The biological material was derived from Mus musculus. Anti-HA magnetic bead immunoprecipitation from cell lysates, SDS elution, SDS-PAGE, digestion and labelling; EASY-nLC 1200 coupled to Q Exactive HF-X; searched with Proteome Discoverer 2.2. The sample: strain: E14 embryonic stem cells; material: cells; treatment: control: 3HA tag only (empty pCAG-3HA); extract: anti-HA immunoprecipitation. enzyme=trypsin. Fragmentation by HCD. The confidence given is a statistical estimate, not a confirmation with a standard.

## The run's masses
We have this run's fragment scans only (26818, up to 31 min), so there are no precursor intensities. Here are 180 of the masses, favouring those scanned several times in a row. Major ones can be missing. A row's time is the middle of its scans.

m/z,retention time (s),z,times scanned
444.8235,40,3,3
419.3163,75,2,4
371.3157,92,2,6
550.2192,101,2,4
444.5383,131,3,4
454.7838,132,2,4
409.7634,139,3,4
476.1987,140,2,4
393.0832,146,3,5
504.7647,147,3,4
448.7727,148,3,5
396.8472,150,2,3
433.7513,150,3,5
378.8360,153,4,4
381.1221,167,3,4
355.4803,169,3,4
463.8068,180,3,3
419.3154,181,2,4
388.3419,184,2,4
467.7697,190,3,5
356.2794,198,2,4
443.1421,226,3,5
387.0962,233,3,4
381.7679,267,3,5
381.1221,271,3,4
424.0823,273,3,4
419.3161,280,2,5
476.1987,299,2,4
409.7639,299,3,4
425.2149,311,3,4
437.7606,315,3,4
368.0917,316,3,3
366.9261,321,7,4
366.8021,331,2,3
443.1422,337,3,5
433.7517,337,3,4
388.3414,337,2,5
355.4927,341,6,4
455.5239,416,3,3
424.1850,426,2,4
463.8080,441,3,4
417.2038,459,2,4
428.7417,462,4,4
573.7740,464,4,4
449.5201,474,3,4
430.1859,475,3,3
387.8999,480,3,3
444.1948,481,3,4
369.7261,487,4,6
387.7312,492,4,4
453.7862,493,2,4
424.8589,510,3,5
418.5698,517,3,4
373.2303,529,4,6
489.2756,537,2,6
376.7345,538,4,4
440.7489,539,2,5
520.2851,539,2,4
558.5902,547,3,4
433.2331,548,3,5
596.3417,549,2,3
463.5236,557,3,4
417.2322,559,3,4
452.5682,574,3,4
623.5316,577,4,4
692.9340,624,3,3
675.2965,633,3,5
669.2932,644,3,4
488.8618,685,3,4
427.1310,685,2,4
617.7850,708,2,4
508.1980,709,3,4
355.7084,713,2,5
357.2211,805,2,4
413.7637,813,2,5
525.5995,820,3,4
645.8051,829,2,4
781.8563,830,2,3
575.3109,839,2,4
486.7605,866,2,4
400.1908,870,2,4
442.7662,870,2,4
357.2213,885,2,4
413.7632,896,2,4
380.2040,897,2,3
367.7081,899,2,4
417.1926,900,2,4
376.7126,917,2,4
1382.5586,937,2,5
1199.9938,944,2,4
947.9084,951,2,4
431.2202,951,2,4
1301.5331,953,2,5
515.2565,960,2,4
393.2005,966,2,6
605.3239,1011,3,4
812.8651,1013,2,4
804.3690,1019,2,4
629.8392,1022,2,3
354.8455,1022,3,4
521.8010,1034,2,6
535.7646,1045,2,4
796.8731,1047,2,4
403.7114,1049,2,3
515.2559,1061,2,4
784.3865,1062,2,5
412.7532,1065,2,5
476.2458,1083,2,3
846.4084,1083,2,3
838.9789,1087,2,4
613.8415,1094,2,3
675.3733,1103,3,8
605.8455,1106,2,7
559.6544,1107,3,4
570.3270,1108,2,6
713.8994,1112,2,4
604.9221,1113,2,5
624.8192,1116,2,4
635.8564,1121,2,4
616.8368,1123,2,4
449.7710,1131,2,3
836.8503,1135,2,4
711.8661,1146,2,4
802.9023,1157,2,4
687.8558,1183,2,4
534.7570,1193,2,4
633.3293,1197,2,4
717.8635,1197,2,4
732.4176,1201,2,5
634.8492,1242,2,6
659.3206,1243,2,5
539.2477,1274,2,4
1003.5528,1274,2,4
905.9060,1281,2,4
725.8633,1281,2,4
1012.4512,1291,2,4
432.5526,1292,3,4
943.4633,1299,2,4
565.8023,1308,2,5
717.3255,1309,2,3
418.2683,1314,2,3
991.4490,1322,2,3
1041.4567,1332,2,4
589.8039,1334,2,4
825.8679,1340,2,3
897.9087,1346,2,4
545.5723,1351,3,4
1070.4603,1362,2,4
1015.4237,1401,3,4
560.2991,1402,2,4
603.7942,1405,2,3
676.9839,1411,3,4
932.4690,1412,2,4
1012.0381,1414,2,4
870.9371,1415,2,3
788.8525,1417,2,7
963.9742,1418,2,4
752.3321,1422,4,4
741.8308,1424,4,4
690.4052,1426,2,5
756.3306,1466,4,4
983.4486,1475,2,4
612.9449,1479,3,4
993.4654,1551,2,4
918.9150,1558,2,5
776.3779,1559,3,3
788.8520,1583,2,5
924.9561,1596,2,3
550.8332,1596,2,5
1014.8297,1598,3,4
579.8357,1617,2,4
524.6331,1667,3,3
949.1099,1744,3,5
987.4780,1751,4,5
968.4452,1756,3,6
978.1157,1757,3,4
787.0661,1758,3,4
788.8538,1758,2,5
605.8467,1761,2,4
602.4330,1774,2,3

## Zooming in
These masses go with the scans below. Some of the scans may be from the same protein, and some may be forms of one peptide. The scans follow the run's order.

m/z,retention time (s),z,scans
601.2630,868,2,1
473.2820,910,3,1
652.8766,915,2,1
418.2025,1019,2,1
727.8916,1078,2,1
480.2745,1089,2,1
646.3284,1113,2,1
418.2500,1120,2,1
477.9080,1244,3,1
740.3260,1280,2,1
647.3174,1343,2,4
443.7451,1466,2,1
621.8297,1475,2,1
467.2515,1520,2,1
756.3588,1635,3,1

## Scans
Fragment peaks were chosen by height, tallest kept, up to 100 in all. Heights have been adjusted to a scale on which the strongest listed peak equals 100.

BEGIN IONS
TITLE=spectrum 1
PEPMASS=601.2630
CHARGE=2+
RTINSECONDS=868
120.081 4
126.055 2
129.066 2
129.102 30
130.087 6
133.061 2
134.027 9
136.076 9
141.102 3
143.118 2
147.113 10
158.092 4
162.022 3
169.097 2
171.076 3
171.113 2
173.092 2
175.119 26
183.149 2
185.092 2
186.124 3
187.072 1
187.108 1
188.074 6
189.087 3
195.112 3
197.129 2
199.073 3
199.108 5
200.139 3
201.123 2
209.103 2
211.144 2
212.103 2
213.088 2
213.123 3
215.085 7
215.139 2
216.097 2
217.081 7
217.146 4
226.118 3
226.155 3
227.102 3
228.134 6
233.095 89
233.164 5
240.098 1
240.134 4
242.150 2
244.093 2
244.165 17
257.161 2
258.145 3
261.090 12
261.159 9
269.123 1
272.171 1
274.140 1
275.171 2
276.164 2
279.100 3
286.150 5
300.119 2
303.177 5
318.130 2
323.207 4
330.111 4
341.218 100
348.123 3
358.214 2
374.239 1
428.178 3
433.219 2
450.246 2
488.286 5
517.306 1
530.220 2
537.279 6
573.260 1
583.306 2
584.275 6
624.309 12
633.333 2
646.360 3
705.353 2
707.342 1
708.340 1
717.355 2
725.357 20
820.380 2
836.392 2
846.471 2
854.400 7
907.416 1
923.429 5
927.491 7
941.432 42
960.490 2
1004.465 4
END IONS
Sequence: C[+58.0055]VSETSSFQR
Conf.: 90%
Also possible: none close
From: Centrosomal protein CEP57L1 (Cep57l1, Q8VDS7)
Peak assignments:
175.119 y1+ +R
303.177 y2+ +Q
450.246 y3+ +F
537.279 y4+ +S
624.309 y5+ +S
725.357 y6+ +T
854.400 y7+ +E
941.432 y8+ +S
261.090 b2+ +C[+58.0055]V
348.123 b3+ +S
158.092 y1-NH3+
286.150 y2-NH3+
433.219 y3-NH3+
707.342 y6-H2O+
836.392 y7-H2O+
923.429 y8-H2O+
330.111 b3-H2O+
134.027 a1+
233.095 a2+
169.097 int(VS-H2O)
171.076 int(TS-H2O)
187.108 int(VS)
189.087 int(TS)
199.073 int(SE-H2O)
217.081 int(SE)
300.119 int(SET-H2O)
318.130 int(SET)
120.081 Imm-F

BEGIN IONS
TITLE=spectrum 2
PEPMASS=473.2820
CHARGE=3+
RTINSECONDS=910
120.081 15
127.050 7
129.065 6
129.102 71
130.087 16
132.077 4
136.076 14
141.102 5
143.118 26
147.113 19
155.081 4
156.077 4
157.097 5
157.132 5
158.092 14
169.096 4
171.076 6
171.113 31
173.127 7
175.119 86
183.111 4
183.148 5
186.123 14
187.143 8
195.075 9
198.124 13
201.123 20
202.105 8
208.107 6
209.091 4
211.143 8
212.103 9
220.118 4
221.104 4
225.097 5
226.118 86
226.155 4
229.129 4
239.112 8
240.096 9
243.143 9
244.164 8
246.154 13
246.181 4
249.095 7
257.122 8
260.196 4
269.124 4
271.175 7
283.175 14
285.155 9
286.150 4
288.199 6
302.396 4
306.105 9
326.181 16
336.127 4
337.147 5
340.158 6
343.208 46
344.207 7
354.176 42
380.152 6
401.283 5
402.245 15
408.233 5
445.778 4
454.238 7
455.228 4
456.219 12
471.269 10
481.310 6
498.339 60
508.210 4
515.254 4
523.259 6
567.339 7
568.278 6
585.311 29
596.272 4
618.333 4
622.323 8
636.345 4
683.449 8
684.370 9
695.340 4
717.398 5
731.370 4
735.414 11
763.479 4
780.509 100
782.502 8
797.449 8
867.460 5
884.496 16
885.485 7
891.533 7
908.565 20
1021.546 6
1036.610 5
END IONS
Sequence: LGNPQQPGKPLIR
Conf.: 99%
Also possible: none close
From: Double-strand break repair protein MRE11 (Mre11, Q61216)
Peak assignments:
175.119 y1+ +R
288.199 y2+ +I
401.283 y3+ +L
498.339 y4+ +P
683.449 y6+ +GK
780.509 y7+ +P
908.565 y8+ +Q
1036.610 y9+ +Q
567.339 y10++ +P
171.113 b2+ +LG
285.155 b3+ +N
158.092 y1-NH3+
271.175 y2-NH3+
481.310 y4-NH3+
763.479 y7-NH3+
891.533 y8-NH3+
143.118 a2+
269.124 int(GNP)
283.175 int(PGK)
340.158 int(NPQ)
354.176 int(PQQ)
636.345 int(PQQPGK)
Further peaks fit a co-eluting peptide: VGIQHSLVNQPAR/3 at m/z 473.60, with b2+ 157.097, y2+ 246.154, y3+ 343.208, y4+ 471.269, y5+ 585.311, b7+ 735.414, y8+ 884.496, y9+ 1021.546

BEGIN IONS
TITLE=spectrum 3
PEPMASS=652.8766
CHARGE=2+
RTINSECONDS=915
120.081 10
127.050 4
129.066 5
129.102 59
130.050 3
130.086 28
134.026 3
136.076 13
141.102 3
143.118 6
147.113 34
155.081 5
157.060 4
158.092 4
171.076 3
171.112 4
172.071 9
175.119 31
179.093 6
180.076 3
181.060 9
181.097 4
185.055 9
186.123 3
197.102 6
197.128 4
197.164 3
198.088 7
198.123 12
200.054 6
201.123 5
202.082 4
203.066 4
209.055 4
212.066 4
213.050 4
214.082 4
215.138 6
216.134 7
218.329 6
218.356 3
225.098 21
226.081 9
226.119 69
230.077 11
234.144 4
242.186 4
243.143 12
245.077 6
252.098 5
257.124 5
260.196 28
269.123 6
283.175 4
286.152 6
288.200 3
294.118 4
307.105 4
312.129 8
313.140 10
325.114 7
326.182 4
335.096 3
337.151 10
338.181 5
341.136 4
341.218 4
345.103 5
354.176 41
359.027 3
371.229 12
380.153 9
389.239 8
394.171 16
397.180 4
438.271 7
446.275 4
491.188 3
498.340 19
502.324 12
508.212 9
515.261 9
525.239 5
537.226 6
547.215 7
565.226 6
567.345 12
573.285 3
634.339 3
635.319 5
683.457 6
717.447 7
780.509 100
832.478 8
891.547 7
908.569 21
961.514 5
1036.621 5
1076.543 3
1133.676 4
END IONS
Against scan 2, this peptide measures about 113.09 Da lighter. Recurring here: scan 2's y1+, y2+, y4+, y6+, y7+, y8+, y9+ and y10++. Shifted by that mass: scan 2's b3+ to 172.071 (b2+ here).
Sequence: GNPQQPGKPLIR
Conf.: 99%
Also possible: none close
From: Double-strand break repair protein MRE11 (Mre11, Q61216)
Peak assignments:
175.119 y1+ +R
288.200 y2+ +I
498.340 y4+ +PL
683.457 y6+ +GK
780.509 y7+ +P
908.569 y8+ +Q
1036.621 y9+ +Q
1133.676 y10+ +P
567.345 y10++
172.071 b2+ +GN
269.123 b3+ +P
397.180 b4+ +Q
525.239 b5+ +Q
158.092 y1-NH3+
891.547 y8-NH3+
446.275 y8-NH3++
252.098 b3-NH3+
380.153 b4-NH3+
508.212 b5-NH3+
283.175 int(PGK)
354.176 int(PQQ)

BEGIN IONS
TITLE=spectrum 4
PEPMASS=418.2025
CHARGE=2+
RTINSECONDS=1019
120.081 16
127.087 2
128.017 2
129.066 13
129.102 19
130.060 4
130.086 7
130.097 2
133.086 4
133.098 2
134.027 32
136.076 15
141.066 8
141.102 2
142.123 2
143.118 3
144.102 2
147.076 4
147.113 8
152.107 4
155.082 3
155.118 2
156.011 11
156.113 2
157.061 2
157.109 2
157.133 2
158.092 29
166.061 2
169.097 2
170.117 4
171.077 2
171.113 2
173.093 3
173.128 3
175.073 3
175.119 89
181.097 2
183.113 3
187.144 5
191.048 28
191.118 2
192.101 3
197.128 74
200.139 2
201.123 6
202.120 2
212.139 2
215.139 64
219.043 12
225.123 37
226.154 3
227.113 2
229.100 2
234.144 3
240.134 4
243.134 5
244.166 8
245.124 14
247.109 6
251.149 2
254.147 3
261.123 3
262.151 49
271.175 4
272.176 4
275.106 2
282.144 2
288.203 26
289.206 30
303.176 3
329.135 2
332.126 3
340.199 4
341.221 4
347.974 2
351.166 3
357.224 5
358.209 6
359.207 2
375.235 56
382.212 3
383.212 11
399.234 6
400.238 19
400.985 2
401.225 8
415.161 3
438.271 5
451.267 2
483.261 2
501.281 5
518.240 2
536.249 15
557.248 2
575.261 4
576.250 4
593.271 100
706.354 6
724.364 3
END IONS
Sequence: ELGC[+58.0055]LSR
Conf.: 90%
Also possible: none close
From: Sorting and assembly machinery component 50 homolog (Samm50, Q8BGH2)
Peak assignments:
175.119 y1+ +R
262.151 y2+ +S
375.235 y3+ +L
536.249 y4+ +C[+58.0055]
593.271 y5+ +G
706.354 y6+ +L
243.134 b2+ +EL
157.109 y1-H2O+
158.092 y1-NH3+
245.124 y2-NH3+
357.224 y3-H2O+
358.209 y3-NH3+
518.240 y4-H2O+
575.261 y5-H2O+
576.250 y5-NH3+
225.123 b2-H2O+
282.144 b3-H2O+
215.139 a2+
143.118 int(LG-CO)
171.113 int(LG)
173.128 int(LS-CO)
183.113 int(LS-H2O)
191.048 int(GC[+58.0055]-CO)
201.123 int(LS)
219.043 int(GC[+58.0055])
247.109 int(C[+58.0055]L-CO)
275.106 int(C[+58.0055]L)
332.126 int(LGC[+58.0055])

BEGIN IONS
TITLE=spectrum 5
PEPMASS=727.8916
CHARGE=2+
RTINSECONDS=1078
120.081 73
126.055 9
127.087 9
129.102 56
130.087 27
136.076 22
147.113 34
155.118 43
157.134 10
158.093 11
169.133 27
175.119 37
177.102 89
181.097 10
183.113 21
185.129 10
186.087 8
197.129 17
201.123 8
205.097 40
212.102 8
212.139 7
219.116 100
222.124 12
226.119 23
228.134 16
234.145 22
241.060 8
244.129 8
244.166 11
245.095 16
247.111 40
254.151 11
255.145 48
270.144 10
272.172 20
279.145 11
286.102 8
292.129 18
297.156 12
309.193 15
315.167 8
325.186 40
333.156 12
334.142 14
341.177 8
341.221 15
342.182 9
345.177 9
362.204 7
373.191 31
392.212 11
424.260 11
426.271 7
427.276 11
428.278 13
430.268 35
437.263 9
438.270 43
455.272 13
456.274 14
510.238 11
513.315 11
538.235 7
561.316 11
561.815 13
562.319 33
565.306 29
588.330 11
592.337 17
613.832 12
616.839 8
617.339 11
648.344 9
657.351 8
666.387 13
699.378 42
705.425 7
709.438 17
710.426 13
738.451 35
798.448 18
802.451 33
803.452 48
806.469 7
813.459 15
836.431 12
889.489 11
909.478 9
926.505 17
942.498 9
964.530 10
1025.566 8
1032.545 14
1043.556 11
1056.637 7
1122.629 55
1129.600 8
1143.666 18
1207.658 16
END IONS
Sequence: GFQPVQVHSLQSK
Conf.: 99%
Also possible: none close
From: Centrosomal protein CEP57L1 (Cep57l1, Q8VDS7)
Peak assignments:
147.113 y1+ +K
234.145 y2+ +S
362.204 y3+ +Q
562.319 y5+ +SL
699.378 y6+ +H
798.448 y7+ +V
926.505 y8+ +Q
1025.566 y9+ +V
1122.629 y10+ +P
561.815 y10++
205.097 b2+ +GF
333.156 b3+ +Q
129.102 y1-H2O+
130.087 y1-NH3+
345.177 y3-NH3+
909.478 y8-NH3+
616.839 y11-H2O++
617.339 y11-NH3++
177.102 a2+
325.186 int(QPV)
561.316 int(PVQVH)
648.344 int(PVQVHS)
120.081 Imm-F

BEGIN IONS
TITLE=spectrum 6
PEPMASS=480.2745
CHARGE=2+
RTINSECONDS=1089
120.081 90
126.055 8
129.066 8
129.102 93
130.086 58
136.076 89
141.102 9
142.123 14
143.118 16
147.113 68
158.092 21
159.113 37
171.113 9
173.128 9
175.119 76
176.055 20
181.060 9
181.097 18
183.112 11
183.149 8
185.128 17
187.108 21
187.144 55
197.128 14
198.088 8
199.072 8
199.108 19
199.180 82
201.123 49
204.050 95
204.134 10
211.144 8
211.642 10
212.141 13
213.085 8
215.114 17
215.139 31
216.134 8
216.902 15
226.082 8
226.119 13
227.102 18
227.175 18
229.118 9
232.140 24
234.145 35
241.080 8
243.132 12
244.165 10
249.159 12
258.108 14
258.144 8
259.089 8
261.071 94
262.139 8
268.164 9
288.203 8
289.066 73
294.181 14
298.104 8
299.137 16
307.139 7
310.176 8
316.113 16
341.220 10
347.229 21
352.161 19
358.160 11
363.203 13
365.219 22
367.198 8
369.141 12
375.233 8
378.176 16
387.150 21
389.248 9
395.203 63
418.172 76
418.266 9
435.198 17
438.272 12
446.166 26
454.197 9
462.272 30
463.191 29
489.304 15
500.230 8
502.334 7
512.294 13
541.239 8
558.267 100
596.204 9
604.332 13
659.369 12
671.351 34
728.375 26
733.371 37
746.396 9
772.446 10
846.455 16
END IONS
Sequence: LLEDAALSK
Conf.: 99%
Also possible: none close
From: SWI/SNF-related matrix-associated actin-dependent regulator of chromatin subfamily D member 1 (Smarcd1, Q61466)
Peak assignments:
147.113 y1+ +K
234.145 y2+ +S
347.229 y3+ +L
418.266 y4+ +A
489.304 y5+ +A
604.332 y6+ +D
733.371 y7+ +E
846.455 y8+ +L
227.175 b2+ +LL
129.102 y1-H2O+
130.086 y1-NH3+
216.134 y2-H2O+
201.123 y4-NH3++
199.180 a2+

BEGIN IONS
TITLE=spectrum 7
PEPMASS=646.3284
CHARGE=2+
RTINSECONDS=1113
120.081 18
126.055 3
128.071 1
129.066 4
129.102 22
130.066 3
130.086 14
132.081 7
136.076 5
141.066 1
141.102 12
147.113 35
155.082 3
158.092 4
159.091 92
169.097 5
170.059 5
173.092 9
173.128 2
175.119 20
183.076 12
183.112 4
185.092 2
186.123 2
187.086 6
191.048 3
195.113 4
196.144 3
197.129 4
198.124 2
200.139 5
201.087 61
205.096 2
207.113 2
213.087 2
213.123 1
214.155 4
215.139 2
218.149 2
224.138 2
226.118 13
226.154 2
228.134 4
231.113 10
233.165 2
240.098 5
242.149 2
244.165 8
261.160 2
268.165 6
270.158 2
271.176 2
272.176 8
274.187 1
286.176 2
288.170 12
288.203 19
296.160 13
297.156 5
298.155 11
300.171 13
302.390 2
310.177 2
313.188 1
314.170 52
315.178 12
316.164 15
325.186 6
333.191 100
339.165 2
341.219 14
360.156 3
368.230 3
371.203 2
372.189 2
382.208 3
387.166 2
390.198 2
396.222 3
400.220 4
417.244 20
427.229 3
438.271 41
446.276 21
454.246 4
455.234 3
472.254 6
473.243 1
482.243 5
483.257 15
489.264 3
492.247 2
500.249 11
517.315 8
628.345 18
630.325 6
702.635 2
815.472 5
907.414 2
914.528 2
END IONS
Sequence: no peptide assigned

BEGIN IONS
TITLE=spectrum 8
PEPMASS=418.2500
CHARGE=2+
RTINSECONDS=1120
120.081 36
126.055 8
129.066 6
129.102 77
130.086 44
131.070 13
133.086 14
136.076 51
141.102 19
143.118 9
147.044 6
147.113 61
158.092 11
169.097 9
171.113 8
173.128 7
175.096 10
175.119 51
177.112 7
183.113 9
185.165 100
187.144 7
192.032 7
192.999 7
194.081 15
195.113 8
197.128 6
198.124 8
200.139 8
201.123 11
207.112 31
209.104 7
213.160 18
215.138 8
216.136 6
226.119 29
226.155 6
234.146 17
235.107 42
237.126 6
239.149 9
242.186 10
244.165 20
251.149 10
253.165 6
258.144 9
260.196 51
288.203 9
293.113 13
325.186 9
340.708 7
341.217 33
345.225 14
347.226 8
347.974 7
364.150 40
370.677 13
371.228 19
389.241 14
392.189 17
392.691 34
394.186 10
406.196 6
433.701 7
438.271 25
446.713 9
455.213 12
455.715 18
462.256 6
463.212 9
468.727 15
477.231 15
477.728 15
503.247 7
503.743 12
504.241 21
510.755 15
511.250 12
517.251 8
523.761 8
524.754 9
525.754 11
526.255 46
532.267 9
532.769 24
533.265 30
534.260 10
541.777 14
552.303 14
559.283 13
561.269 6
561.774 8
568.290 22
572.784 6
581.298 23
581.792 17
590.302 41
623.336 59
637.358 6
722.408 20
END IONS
Sequence: IVAYELK
Conf.: 99%
Also possible: none close
From: Transcription initiation factor TFIID subunit 2 (Taf2, Q8C176)
Peak assignments:
147.113 y1+ +K
260.196 y2+ +L
389.241 y3+ +E
552.303 y4+ +Y
623.336 y5+ +A
722.408 y6+ +V
213.160 b2+ +IV
129.102 y1-H2O+
130.086 y1-NH3+
242.186 y2-H2O+
371.228 y3-H2O+
185.165 a2+
364.150 int(AYE)
406.196 int(YEL)
477.231 int(AYEL)
136.076 Imm-Y

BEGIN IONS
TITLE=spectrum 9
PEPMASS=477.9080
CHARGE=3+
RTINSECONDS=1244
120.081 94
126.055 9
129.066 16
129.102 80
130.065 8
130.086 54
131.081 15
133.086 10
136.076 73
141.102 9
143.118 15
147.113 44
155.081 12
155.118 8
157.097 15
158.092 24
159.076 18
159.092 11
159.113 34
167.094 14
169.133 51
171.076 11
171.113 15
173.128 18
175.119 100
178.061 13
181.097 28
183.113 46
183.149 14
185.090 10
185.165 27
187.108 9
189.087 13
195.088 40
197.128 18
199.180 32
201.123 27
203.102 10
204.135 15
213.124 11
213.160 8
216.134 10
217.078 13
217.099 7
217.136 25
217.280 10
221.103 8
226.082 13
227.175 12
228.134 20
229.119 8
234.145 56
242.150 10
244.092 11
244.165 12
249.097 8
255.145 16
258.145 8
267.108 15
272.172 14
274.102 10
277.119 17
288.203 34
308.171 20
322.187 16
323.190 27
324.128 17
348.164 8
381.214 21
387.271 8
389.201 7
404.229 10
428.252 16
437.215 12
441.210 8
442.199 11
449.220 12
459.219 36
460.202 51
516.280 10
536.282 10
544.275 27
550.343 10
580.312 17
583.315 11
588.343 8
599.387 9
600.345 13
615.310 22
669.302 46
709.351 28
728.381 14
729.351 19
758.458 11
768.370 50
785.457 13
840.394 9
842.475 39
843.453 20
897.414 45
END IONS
Sequence: GAVLGHEVGYC[+58.0055]IR
Conf.: 90%
Also possible: none close
From: Probable ATP-dependent RNA helicase DHX35 (Dhx35, A2ACQ1)
Peak assignments:
175.119 y1+ +R
288.203 y2+ +I
449.220 y3+ +C[+58.0055]
669.302 y5+ +GY
768.370 y6+ +V
897.414 y7+ +E
129.066 b2+ +GA
228.134 b3+ +V
158.092 y1-NH3+
136.076 Imm-Y

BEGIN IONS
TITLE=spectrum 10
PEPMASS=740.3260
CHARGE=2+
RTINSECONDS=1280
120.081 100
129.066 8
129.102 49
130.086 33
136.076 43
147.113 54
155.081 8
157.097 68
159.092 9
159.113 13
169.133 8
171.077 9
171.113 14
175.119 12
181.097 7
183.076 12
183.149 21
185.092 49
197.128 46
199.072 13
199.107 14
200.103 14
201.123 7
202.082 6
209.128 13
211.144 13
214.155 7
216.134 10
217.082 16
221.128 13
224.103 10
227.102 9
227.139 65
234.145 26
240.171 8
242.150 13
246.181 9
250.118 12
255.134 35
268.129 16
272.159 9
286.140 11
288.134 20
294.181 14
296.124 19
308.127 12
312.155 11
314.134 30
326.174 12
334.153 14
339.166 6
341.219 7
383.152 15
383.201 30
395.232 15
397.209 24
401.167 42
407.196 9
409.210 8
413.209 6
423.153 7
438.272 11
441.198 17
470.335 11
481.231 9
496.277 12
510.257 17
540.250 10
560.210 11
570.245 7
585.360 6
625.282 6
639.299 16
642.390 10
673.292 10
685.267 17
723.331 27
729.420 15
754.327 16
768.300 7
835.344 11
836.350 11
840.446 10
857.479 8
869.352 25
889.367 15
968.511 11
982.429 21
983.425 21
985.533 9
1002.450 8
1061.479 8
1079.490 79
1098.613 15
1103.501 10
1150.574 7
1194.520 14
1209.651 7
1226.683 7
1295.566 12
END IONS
Sequence: SPTDPLDDEDTFK
Conf.: 99%
Also possible: none close
From: Double-strand break repair protein MRE11 (Mre11, Q61216)
Peak assignments:
147.113 y1+ +K
294.181 y2+ +F
395.232 y3+ +T
510.257 y4+ +D
639.299 y5+ +E
754.327 y6+ +D
869.352 y7+ +D
982.429 y8+ +L
1079.490 y9+ +P
540.250 y9++
1194.520 y10+ +D
1295.566 y11+ +T
185.092 b2+ +SP
286.140 b3+ +T
401.167 b4+ +D
129.102 y1-H2O+
130.086 y1-NH3+
1061.479 y9-H2O+
268.129 b3-H2O+
157.097 a2+
296.124 int(PTD-H2O)
314.134 int(PTD)
326.174 int(DPL)
441.198 int(DPLD)
570.245 int(PLDDE)
685.267 int(PLDDED)
120.081 Imm-F
983.425 y8+ isotope

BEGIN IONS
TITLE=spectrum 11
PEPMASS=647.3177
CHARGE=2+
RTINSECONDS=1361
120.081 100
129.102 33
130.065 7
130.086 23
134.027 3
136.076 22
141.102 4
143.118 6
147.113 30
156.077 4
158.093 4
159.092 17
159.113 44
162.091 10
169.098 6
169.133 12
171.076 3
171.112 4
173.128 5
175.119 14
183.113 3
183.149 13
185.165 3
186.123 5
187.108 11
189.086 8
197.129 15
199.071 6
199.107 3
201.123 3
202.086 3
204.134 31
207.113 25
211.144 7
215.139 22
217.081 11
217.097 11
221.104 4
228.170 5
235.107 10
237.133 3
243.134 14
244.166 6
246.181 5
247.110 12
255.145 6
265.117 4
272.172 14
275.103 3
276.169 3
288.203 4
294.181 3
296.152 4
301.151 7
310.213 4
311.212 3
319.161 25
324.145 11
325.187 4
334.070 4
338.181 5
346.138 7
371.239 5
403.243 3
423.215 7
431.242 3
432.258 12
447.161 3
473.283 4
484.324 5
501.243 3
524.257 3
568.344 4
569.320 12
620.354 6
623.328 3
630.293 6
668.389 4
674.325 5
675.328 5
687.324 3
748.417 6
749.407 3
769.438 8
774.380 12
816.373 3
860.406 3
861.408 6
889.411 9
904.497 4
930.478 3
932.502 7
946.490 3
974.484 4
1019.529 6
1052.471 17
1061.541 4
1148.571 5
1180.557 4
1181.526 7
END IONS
Sequence: IC[+58.0055]DGVQFGAGIR
Conf.: 90%
Also possible: none close
From: Sorting and assembly machinery component 50 homolog (Samm50, Q8BGH2)
Peak assignments:
175.119 y1+ +R
288.203 y2+ +I
473.283 y5+ +GAG
620.354 y6+ +F
748.417 y7+ +Q
904.497 y9+ +GV
1019.529 y10+ +D
1180.557 y11+ +C[+58.0055]
275.103 b2+ +IC[+58.0055]
447.161 b4+ +DG
158.093 y1-NH3+
247.110 a2+
120.081 Imm-F

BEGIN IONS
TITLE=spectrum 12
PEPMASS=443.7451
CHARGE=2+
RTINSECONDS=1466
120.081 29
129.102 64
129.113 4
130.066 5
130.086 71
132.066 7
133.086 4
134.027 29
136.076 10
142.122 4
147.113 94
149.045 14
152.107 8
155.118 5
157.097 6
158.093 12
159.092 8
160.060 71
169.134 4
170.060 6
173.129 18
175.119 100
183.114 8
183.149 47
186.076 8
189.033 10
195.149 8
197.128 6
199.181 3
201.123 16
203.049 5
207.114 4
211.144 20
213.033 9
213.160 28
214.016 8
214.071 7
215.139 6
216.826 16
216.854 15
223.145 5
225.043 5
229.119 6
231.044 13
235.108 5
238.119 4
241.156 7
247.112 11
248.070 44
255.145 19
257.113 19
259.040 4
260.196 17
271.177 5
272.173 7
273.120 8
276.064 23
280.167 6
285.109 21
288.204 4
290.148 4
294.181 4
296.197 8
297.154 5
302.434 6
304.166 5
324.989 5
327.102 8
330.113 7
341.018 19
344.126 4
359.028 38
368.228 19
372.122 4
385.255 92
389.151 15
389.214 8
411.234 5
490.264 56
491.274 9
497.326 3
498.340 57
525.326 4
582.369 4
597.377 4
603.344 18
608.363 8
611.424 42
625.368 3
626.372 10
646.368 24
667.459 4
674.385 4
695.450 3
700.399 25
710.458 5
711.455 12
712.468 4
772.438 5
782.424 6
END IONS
Sequence: NC[+58.0055]LLPLR
Conf.: 90%
Also possible: none close
From: DNA (cytosine-5)-methyltransferase 3-like (Dnmt3l, Q9CWR8)
Peak assignments:
175.119 y1+ +R
288.204 y2+ +L
385.255 y3+ +P
498.340 y4+ +L
611.424 y5+ +L
772.438 y6+ +C[+58.0055]
276.064 b2+ +NC[+58.0055]
389.151 b3+ +L
158.093 y1-NH3+
271.177 y2-NH3+
368.228 y3-NH3+
259.040 b2-NH3+
372.122 b3-NH3+
248.070 a2+
129.113 Imm-R

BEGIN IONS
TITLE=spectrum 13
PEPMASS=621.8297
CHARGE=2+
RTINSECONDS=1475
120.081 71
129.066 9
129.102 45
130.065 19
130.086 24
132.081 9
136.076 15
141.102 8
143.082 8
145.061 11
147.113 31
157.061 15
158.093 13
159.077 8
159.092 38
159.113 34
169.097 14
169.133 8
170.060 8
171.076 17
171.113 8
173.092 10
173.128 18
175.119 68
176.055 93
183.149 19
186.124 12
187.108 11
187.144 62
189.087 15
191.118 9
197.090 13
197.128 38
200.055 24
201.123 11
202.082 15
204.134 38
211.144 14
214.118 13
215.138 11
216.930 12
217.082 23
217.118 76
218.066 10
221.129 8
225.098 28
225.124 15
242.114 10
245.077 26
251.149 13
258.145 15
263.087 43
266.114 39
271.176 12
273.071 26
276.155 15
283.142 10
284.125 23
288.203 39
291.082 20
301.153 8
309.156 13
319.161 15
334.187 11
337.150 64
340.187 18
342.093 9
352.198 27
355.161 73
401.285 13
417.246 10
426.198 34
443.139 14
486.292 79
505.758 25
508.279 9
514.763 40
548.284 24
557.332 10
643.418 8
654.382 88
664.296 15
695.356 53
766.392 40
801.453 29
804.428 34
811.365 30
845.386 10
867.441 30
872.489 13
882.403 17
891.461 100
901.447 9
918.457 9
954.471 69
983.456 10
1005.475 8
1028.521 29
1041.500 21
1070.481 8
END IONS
Sequence: TLHSC[+58.0055]LELLR
Conf.: 90%
Also possible: none close
From: Double-strand break repair protein MRE11 (Mre11, Q61216)
Peak assignments:
175.119 y1+ +R
288.203 y2+ +L
401.285 y3+ +L
643.418 y5+ +LE
804.428 y6+ +C[+58.0055]
891.461 y7+ +S
1028.521 y8+ +H
514.763 y8++
215.138 b2+ +TL
352.198 b3+ +H
158.093 y1-NH3+
271.176 y2-NH3+
505.758 y8-H2O++
197.128 b2-H2O+
334.187 b3-H2O+
187.144 a2+

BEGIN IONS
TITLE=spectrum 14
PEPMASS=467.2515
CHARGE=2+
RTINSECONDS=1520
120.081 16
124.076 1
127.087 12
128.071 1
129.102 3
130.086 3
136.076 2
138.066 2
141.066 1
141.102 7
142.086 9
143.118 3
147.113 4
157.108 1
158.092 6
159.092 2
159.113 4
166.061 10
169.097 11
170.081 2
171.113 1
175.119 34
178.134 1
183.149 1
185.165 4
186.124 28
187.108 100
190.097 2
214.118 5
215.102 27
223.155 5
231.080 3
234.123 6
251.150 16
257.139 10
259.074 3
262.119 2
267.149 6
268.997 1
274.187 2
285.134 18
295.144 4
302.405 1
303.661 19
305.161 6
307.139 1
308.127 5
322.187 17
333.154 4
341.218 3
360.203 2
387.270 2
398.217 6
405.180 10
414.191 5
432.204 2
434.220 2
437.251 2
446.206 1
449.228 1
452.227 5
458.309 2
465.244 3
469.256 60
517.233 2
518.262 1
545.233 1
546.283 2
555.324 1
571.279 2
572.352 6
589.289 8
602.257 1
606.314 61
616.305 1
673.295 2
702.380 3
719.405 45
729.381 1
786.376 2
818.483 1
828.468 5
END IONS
Sequence: DVIHFFR
Conf.: 99%
Also possible: none close
From: Double-strand break repair protein MRE11 (Mre11, Q61216)
Peak assignments:
175.119 y1+ +R
322.187 y2+ +F
469.256 y3+ +F
606.314 y4+ +H
303.661 y4++
719.405 y5+ +I
360.203 y5++
215.102 b2+ +DV
465.244 b4+ +IH
157.108 y1-H2O+
158.092 y1-NH3+
305.161 y2-NH3+
452.227 y3-NH3+
589.289 y4-NH3+
295.144 y4-NH3++
187.108 a2+
437.251 a4+
223.155 int(IH-CO)
251.150 int(IH)
257.139 int(HF-CO)
285.134 int(HF)
398.217 int(IHF)
432.204 int(HFF)
120.081 Imm-F

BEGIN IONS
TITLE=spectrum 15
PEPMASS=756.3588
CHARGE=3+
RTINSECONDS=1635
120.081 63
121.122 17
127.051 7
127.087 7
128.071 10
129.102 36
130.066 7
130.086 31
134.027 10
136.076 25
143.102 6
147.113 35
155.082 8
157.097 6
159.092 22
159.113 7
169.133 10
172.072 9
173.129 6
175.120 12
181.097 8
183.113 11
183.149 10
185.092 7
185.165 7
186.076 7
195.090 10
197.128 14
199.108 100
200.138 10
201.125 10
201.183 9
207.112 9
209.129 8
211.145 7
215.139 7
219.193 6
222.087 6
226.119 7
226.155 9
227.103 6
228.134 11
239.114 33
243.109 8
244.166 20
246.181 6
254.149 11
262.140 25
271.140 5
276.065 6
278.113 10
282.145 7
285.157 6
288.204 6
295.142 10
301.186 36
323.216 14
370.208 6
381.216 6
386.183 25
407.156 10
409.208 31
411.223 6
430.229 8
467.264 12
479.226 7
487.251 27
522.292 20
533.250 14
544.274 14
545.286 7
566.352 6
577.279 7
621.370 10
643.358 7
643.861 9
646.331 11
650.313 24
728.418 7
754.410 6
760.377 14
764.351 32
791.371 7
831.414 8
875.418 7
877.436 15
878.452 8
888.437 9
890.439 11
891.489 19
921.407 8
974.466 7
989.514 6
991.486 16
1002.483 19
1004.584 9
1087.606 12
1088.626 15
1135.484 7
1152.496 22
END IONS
Sequence: THFFLNAGNLC[+58.0055]NLNYGEGPK
Conf.: 90%
Also possible: none close
From: Sorting and assembly machinery component 50 homolog (Samm50, Q8BGH2)
Peak assignments:
147.113 y1+ +K
244.166 y2+ +P
301.186 y3+ +G
430.229 y4+ +E
487.251 y5+ +G
650.313 y6+ +Y
764.351 y7+ +N
877.436 y8+ +L
991.486 y9+ +N
1152.496 y10+ +C[+58.0055]
239.114 b2+ +TH
386.183 b3+ +F
533.250 b4+ +F
646.331 b5+ +L
760.377 b6+ +N
831.414 b7+ +A
888.437 b8+ +G
1002.483 b9+ +N
129.102 y1-H2O+
130.086 y1-NH3+
226.155 y2-H2O+
974.466 y9-NH3+
243.109 int(NAG)
285.157 int(GNL)
407.156 int(YGEG)
545.286 int(HFFL)
120.081 Imm-F
136.076 Imm-Y

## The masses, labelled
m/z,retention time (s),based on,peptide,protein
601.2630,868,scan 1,C[+58.0055]VSETSSFQR,Cep57l1
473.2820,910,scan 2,LGNPQQPGKPLIR,Mre11
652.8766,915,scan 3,GNPQQPGKPLIR,Mre11
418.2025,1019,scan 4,ELGC[+58.0055]LSR,Samm50
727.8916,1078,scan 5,GFQPVQVHSLQSK,Cep57l1
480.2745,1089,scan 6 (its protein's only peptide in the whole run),LLEDAALSK,Smarcd1 (rests on one peptide)
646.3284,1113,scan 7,no label,-
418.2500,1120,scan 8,IVAYELK,Taf2
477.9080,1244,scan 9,GAVLGHEVGYC[+58.0055]IR,Dhx35
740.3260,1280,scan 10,SPTDPLDDEDTFK,Mre11
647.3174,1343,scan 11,IC[+58.0055]DGVQFGAGIR,Samm50
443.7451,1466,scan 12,NC[+58.0055]LLPLR,Dnmt3l
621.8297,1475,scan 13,TLHSC[+58.0055]LELLR,Mre11
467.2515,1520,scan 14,DVIHFFR,Mre11
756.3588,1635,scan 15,THFFLNAGNLC[+58.0055]NLNYGEGPK,Samm50

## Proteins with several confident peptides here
- Scans 1 and 5: 2 peptides of Centrosomal protein CEP57L1 (Cep57l1, Q8VDS7). These scans cover residues 366-375 and 378-390 of its 400 residues.
- Scans 2, 3, 10, 13 and 14: 5 peptides of Double-strand break repair protein MRE11 (Mre11, Q61216). These scans cover residues 2-14, 71-80, 352-364 and 394-400 of its 706 residues.
- Scans 4, 11 and 15: 3 peptides of Sorting and assembly machinery component 50 homolog (Samm50, Q8BGH2). These scans cover residues 234-240, 393-412 and 456-467 of its 469 residues.